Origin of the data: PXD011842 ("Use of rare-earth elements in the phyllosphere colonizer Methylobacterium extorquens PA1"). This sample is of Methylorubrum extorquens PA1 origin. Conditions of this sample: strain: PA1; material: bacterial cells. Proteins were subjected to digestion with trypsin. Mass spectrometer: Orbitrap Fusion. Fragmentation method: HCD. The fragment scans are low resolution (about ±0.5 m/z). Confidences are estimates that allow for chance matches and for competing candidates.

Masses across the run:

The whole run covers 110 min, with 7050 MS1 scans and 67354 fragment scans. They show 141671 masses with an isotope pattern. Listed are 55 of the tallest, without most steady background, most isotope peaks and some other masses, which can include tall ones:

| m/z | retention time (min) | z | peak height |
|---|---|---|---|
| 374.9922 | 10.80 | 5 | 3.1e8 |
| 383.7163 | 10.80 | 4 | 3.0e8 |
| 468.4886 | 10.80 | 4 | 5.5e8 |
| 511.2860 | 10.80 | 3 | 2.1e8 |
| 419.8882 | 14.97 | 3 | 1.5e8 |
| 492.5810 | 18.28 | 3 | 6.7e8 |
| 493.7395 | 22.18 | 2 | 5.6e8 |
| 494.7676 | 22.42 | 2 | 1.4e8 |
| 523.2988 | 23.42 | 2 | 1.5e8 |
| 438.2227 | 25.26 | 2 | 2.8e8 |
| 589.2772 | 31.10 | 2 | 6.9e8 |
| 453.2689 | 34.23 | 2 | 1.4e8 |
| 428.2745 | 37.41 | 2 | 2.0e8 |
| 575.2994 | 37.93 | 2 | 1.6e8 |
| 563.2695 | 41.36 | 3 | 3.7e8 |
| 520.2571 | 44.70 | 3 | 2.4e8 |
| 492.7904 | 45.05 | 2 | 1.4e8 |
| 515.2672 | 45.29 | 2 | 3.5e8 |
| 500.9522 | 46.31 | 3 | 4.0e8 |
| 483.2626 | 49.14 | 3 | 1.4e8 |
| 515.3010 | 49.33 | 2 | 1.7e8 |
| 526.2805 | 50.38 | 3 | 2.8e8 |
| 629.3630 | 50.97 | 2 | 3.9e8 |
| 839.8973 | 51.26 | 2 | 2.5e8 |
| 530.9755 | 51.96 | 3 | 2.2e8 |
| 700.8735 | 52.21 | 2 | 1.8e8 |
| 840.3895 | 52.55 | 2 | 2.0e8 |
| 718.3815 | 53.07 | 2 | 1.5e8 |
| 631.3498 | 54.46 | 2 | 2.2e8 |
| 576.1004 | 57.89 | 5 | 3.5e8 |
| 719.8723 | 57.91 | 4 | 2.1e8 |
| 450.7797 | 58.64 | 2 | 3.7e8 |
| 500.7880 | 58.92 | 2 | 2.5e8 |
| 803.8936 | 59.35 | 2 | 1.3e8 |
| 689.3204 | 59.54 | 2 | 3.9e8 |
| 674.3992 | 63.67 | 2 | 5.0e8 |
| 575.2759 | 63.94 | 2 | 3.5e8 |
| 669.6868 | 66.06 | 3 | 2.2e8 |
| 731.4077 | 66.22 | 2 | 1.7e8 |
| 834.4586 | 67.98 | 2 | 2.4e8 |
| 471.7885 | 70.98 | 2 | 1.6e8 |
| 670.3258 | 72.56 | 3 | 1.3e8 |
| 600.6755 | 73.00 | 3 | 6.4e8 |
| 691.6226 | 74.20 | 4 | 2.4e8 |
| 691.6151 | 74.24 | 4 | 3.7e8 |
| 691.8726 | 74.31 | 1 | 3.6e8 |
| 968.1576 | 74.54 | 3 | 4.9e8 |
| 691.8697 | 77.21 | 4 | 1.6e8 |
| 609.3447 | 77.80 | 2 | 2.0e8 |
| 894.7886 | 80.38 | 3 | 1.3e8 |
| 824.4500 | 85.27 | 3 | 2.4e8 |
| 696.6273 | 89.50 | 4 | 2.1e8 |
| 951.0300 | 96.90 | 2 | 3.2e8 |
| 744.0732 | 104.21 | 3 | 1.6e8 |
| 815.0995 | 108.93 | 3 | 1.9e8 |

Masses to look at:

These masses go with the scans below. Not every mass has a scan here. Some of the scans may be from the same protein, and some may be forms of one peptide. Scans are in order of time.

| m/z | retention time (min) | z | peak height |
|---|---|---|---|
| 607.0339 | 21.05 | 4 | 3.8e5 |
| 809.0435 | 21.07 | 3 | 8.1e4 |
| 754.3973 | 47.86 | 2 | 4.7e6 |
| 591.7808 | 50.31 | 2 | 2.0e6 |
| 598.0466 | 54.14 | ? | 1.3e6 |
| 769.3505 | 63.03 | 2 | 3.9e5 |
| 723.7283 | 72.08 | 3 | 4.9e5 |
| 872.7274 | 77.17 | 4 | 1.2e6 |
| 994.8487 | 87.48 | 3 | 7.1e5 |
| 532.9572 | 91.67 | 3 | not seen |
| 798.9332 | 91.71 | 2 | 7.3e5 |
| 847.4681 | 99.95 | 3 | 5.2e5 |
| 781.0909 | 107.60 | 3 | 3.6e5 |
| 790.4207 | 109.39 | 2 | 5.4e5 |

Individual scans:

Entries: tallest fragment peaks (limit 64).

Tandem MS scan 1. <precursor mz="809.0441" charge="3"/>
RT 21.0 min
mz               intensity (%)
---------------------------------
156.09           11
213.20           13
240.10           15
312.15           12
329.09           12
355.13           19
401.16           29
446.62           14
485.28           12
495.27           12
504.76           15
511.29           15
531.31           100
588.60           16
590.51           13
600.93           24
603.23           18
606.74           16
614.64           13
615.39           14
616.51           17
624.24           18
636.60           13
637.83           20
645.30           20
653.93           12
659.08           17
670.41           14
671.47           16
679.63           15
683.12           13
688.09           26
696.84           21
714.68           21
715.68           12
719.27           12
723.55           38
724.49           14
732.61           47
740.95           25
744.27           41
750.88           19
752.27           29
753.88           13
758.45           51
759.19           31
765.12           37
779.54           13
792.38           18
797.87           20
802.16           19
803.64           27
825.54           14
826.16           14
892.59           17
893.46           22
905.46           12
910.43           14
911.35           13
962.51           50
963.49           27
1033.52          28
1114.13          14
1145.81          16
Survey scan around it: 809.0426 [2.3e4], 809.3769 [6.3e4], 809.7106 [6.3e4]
Proposed peptide: QKHQTEASPEQQAGFSAAQTSGH
Confidence in the match: almost certain
Other candidates: n/a
Fragment matches:
758.45 y8 or y15(2+)
962.51 y10
732.61 b13(2+)
401.16 y4
1033.52 y11
963.49 y10 iso1
688.09 b12-H2O(2+)
696.84 b12(2+)
645.30 y13(2+)
802.16 y16(2+)
671.47 y7
511.29 y5-H2O
240.10 b2-NH3
910.43 b8
825.54 b15-H2O(2+)
213.20 y2
905.46 y9
156.09 y1

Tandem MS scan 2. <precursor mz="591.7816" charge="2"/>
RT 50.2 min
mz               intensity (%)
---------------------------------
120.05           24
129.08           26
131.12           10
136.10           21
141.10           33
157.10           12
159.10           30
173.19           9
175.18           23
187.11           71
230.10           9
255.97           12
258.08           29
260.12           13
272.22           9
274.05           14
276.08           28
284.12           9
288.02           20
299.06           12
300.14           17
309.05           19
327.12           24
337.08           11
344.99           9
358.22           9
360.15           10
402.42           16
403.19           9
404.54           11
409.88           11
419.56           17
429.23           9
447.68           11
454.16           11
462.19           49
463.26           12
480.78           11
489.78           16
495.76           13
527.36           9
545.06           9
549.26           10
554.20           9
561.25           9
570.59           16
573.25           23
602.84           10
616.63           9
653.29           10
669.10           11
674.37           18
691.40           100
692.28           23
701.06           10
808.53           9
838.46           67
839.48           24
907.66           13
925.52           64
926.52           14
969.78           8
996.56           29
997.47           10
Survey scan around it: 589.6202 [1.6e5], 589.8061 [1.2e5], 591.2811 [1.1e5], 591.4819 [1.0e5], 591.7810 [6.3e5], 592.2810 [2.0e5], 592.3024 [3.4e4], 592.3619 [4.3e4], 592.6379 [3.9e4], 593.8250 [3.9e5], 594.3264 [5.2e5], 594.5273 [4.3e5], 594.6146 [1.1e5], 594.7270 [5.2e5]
Proposed peptide: ADASFTQWTR
Confidence in the match: almost certain
Other candidates: n/a
Fragment matches:
691.40 y5
187.11 b2
838.46 y6
925.52 y7
462.19 y3
996.56 y8
258.08 b3
276.08 y2
120.05 F immonium
839.48 y6 iso1
327.12 b4-H2O
692.28 y5 iso1
175.18 y1
674.37 y5-NH3
926.52 y7 iso1
463.26 y3 iso1
157.10 y1-H2O
997.47 y8 iso1
230.10 a3

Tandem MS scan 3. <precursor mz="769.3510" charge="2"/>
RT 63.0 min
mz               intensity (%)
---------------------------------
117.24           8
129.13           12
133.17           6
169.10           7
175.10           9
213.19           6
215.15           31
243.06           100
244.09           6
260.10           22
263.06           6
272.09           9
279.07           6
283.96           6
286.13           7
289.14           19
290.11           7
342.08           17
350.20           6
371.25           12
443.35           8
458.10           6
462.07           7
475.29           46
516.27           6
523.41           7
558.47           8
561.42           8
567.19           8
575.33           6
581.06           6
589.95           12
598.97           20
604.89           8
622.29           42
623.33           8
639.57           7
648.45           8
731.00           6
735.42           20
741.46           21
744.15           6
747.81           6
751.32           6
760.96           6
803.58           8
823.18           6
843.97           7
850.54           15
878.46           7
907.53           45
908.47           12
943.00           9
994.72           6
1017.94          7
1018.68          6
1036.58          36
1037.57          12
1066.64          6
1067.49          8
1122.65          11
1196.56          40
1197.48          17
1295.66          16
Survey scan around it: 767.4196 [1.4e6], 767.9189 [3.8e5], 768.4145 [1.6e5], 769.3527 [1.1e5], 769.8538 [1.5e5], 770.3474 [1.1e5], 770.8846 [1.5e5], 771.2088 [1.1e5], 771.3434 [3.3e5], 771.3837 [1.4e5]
Proposed peptide: IEVC[Carbamidomethyl]EGDLFGENR
Confidence in the match: almost certain
Other candidates: n/a
Fragment matches:
243.06 b2
475.29 y4
907.53 y8
622.29 y5
1196.56 y10
1036.58 y9
215.15 a2
735.42 y6
598.97 y10(2+)
289.14 y2
342.08 b3
1197.48 y10 iso1
1295.66 y11
850.54 y7
1037.57 y9 iso1
589.95 y10-H2O(2+)
908.47 y8 iso1
175.10 y1
272.09 y2-NH3
648.45 y11(2+)
623.33 y5 iso1
803.58 b7
1018.68 y9-H2O
458.10 y4-NH3

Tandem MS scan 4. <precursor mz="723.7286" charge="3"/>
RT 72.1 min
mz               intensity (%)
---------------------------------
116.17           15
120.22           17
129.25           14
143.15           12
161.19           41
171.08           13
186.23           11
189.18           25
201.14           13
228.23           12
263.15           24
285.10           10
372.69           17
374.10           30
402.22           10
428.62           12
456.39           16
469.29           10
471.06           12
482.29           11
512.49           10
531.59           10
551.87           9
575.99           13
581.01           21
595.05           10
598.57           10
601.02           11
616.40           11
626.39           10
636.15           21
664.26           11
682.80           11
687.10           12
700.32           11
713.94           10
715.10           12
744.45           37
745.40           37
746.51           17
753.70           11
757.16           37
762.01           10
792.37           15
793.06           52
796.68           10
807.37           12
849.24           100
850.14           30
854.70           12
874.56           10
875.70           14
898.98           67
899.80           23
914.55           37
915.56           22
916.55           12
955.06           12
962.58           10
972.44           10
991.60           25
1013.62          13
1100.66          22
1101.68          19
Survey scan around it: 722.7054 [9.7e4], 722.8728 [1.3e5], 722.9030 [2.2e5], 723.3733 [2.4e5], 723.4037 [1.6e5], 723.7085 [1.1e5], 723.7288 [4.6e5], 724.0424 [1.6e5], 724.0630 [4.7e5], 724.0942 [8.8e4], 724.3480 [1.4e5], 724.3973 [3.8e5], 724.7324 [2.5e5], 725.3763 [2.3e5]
Proposed peptide: STGQVLALAEVSVGLPC[Carbamidomethyl]RPSK
Confidence in the match: almost certain
Other candidates: n/a
Fragment matches:
849.24 y16(2+)
898.98 y17(2+)
161.19 a2
914.55 y8
757.16 y14(2+)
744.45 y6
189.18 b2
1100.66 y10
915.56 y8 iso1
1101.68 y10 iso1
1013.62 y9
762.01 b16(2+)
962.58 y18(2+)

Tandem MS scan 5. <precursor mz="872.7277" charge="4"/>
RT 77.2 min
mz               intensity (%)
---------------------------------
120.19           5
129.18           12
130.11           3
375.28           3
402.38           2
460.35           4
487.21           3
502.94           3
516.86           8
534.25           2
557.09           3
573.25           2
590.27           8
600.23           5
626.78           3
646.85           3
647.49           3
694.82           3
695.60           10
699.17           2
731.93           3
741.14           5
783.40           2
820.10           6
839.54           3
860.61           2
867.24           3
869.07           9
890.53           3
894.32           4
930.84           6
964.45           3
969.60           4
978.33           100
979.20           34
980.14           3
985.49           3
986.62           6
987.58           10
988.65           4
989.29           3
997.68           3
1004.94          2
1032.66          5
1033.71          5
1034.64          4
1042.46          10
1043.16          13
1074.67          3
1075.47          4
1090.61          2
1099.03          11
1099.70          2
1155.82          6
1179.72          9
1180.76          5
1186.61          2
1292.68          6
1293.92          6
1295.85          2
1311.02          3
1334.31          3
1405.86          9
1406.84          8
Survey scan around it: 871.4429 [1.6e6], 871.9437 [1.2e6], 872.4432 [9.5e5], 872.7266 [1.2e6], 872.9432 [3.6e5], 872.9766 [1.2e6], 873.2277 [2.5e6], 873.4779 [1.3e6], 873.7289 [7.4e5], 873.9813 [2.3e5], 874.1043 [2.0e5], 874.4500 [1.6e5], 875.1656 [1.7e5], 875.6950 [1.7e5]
Proposed peptide: [Gln->pyro-Glu]-QGLSRPEAPLFLIKPANTFRPSGASVAVPEAAGR
Confidence in the match: highly likely
Other candidates: n/a
Fragment matches:
978.33 y20(2+)
1099.03 y22(2+)
1042.46 y21(2+)
1179.72 b11
1405.86 b13
516.86 b10(2+)
1292.68 b12
120.19 F immonium
1180.76 b11 iso1
460.35 b9(2+)

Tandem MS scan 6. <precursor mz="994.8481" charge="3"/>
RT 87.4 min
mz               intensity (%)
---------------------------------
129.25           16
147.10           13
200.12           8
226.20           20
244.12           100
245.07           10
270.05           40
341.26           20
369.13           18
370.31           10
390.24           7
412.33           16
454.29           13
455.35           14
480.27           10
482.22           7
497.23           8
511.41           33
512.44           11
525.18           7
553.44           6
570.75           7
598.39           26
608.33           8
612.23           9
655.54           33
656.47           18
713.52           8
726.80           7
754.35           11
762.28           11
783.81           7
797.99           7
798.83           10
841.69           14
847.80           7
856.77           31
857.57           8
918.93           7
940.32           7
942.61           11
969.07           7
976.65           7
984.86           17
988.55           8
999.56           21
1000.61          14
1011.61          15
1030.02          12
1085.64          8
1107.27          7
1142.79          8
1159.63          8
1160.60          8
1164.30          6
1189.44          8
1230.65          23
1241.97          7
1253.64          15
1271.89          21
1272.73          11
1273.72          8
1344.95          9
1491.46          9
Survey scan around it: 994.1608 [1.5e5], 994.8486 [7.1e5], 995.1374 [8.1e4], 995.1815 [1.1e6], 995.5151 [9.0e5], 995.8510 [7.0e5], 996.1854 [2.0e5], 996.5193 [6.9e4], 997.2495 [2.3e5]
Proposed peptide: LVAQLSQGMTLEPGDVIAC[Carbamidomethyl]GTSVGSGPIPK
Confidence in the match: almost certain
Other candidates: n/a
Fragment matches:
244.12 y2
511.41 y5
655.54 y7
856.77 y18(2+)
598.39 y6
1230.65 y13
999.56 y11
1271.89 b12
226.20 y2-H2O
656.47 y7 iso1
412.33 b4
129.25 y1-H2O
1253.64 b12-H2O
1011.61 b10-H2O
841.69 y9
1000.61 y11 iso1
454.29 y4
147.10 y1
512.44 y5 iso1
942.61 y10
1272.73 b12 iso1
754.35 y8
612.23 b6
1159.63 y12
1142.79 b11

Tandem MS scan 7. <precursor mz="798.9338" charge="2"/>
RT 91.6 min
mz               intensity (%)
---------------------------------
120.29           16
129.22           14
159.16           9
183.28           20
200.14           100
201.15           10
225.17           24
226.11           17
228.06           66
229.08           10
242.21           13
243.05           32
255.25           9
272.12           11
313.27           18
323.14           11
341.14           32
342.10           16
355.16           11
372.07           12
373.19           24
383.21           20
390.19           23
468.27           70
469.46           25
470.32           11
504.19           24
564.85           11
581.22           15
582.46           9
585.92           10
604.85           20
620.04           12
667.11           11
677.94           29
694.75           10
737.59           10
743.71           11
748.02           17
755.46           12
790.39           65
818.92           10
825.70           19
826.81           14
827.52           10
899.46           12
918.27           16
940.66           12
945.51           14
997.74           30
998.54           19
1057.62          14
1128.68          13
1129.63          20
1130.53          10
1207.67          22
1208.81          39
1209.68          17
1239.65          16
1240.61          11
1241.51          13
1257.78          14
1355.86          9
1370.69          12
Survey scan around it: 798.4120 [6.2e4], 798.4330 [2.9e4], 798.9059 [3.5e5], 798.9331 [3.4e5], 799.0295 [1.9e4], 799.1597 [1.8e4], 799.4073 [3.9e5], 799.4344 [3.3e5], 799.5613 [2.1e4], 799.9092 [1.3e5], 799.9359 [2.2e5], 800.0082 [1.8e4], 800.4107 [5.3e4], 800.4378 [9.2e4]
Proposed peptide: QNFPIGDMLIPVPR
Confidence in the match: almost certain
Other candidates: n/a
Fragment matches:
468.27 y4
790.39 precursor-H2O(2+)
243.05 b2
997.74 y9
677.94 y12(2+)
469.46 y4 iso1
225.17 b2-H2O
373.19 b3-NH3
390.19 b3
1207.67 y11
1129.63 b10
825.70 y7
120.29 F immonium
581.22 y5
755.46 b7-NH3
372.07 b3-H2O
940.66 y8
272.12 y2
1130.53 b10 iso1
255.25 y2-NH3

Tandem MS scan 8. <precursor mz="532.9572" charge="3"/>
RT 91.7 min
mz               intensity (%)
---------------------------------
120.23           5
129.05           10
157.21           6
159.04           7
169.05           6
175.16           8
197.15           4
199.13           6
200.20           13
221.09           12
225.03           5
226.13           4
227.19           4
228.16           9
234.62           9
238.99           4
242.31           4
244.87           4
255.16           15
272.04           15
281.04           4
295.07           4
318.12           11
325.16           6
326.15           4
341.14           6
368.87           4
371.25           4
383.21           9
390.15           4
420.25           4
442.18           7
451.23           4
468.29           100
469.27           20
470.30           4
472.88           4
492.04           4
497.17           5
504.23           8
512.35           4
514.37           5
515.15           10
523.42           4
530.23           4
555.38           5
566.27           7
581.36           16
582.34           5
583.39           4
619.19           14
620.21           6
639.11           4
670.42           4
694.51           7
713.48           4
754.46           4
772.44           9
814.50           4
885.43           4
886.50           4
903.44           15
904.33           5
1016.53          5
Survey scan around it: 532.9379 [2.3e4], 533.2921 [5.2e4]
The same neutral mass as scan 7, at another charge and at about the same time. Shared peaks include scan 7's b3, y4 and y5.
Proposed peptide: QNFPIGDMLIPVPR
Confidence in the match: almost certain
Other candidates: n/a
Fragment matches:
468.29 y4
581.36 y5
255.16 y2-NH3
903.44 b8
772.44 b7
234.62 y4(2+)
175.16 y1
694.51 y6
120.23 F immonium
904.33 b8 iso1
1016.53 b9
371.25 y3
885.43 b8-H2O
390.15 b3

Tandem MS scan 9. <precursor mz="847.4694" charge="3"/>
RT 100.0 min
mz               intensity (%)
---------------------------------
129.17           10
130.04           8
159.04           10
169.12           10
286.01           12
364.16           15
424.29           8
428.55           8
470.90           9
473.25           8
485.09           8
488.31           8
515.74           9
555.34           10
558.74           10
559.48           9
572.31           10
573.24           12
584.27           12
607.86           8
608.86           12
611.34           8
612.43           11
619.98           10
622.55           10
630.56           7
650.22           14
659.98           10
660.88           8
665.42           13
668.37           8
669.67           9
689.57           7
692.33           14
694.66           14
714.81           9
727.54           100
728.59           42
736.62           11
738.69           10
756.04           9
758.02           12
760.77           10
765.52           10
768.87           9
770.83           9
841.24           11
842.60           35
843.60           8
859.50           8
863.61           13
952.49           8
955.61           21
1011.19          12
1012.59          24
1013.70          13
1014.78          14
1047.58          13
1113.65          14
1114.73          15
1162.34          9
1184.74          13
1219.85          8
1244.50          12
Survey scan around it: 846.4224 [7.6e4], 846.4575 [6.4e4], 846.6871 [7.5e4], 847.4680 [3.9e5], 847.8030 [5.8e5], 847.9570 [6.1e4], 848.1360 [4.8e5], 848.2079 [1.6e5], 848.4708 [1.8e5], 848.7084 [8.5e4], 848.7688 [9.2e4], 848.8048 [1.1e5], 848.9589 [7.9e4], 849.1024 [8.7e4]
Proposed peptide: AKGLDGFGPFGPVIATGLDPAALTVR
Confidence in the match: almost certain
Other candidates: n/a
Fragment matches:
727.54 y7
728.59 y7 iso1
842.60 y8
1012.59 y10
955.61 y9
1113.65 y11
1047.58 b11
1013.70 y10 iso1
1184.74 y12
612.43 y6-H2O
622.55 b13(2+)
129.17 b3(2+)
559.48 y5
1162.34 y24-H2O(2+)
756.04 b16-H2O(2+)
843.60 y8 iso1
488.31 y4
689.57 b7
630.56 y6

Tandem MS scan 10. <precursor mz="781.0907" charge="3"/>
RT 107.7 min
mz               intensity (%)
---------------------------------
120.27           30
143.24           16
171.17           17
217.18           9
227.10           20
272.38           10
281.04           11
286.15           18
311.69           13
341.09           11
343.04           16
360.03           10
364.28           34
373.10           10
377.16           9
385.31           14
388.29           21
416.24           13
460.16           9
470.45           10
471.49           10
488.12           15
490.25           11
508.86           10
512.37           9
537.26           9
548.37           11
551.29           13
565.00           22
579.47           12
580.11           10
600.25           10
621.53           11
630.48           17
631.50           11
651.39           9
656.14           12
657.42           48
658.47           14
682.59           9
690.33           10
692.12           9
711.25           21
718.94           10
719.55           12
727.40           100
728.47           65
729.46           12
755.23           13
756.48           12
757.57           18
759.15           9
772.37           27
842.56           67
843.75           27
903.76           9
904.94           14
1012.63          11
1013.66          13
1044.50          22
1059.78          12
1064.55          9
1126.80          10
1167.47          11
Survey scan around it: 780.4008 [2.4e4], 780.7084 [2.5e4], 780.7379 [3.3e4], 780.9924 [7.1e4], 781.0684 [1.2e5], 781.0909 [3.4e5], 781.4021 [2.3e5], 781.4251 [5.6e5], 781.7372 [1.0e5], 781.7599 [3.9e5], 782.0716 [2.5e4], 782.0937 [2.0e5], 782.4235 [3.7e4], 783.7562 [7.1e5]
Compared with scan 9, this peptide measures about 199.14 Da lighter. The peaks in common include that scan's y4, y6, y7, y8 and y10. Shifted by that mass: that scan's b7 to 490.25 (b5 here).
Proposed peptide: GLDGFGPFGPVIATGLDPAALTVR
Confidence in the match: highly likely
Other candidates: n/a
Fragment matches:
727.40 y7
842.56 y8
364.28 y7(2+)
120.27 F immonium
843.75 y8 iso1
1044.50 b11
286.15 b3
630.48 y6
171.17 b2
343.04 b4
488.12 y4
579.47 b12(2+)
1012.63 y10
490.25 b5

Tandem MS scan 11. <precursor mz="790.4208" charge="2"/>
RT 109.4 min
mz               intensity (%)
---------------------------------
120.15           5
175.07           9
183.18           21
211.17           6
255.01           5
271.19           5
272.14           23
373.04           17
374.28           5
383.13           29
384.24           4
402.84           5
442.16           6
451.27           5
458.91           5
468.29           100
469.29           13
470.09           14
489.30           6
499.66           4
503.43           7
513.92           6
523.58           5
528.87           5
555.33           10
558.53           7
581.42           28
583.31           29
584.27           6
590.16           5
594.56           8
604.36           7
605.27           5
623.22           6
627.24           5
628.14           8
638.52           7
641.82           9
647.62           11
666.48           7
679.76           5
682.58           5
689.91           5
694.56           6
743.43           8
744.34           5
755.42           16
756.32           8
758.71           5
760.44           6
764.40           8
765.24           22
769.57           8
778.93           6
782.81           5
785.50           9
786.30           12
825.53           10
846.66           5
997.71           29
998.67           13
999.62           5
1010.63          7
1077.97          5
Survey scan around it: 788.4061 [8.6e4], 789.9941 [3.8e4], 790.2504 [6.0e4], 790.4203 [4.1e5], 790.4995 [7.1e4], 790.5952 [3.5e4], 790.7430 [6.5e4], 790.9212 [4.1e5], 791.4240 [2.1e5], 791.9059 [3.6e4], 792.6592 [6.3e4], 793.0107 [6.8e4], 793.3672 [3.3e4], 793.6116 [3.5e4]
Relative to scan 8, this peptide measures about 17.02 Da lighter. Shared peaks include scan 8's y1, y4, y5 and y6. Shifted by that mass: scan 8's b3 to 373.04, b7 to 755.42.
Proposed peptide: [Gln->pyro-Glu]-QNFPIGDMLIPVPR
Confidence in the match: almost certain
Other candidates: n/a
Fragment matches:
468.29 y4
583.31 b5
997.71 y9
581.42 y5
272.14 y2
373.04 b3
755.42 b7
470.09 b4
469.29 y4 iso1
998.67 y9 iso1
555.33 a5
825.53 y7
175.07 y1
756.32 b7 iso1
604.36 y11(2+)
442.16 a4
623.22 b6-NH3
694.56 y6
584.27 b5 iso1
120.15 F immonium
451.27 y4-NH3

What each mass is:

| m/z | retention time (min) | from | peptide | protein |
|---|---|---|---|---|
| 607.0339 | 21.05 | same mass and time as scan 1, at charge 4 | QKHQTEASPEQQAGFSAAQTSGH | DUF1244 domain-containing protein (A0AAX3W9R0) |
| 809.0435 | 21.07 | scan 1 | QKHQTEASPEQQAGFSAAQTSGH | DUF1244 domain-containing protein (A0AAX3W9R0) |
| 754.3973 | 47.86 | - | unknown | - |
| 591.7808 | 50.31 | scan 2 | ADASFTQWTR | Fumarylacetoacetate hydrolase family protein (A0AAX3WP01) |
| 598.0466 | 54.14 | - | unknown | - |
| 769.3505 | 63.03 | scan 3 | IEVC[Carbamidomethyl]EGDLFGENR | Fumarylacetoacetate hydrolase family protein (A0AAX3WP01) |
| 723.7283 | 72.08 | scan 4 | STGQVLALAEVSVGLPC[Carbamidomethyl]RPSK | Fumarylacetoacetate hydrolase family protein (A0AAX3WP01) |
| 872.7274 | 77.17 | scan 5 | [Gln->pyro-Glu]-QGLSRPEAPLFLIKPANTFRPSGASVAVPEAAGR | a variant or close relative of Fumarylacetoacetate hydrolase family protein (A0AAX3WP01) |
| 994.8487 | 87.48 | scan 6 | LVAQLSQGMTLEPGDVIAC[Carbamidomethyl]GTSVGSGPIPK | Fumarylacetoacetate hydrolase family protein (A0AAX3WP01) |
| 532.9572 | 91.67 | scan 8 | QNFPIGDMLIPVPR | Fumarylacetoacetate hydrolase family protein (A0AAX3WP01) |
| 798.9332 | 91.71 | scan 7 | QNFPIGDMLIPVPR | Fumarylacetoacetate hydrolase family protein (A0AAX3WP01) |
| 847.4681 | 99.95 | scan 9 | AKGLDGFGPFGPVIATGLDPAALTVR | Fumarylacetoacetate hydrolase family protein (A0AAX3WP01) |
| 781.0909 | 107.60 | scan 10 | GLDGFGPFGPVIATGLDPAALTVR | Fumarylacetoacetate hydrolase family protein (A0AAX3WP01) |
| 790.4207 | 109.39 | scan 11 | [Gln->pyro-Glu]-QNFPIGDMLIPVPR | Fumarylacetoacetate hydrolase family protein (A0AAX3WP01) |

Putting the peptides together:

- Scans 2, 3, 4, 5, 6, 7, 8, 9, 10 and 11: 8 peptides of Fumarylacetoacetate hydrolase family protein (KEC54_12160, A0AAX3WP01, Methylorubrum extorquens) or of its close relatives.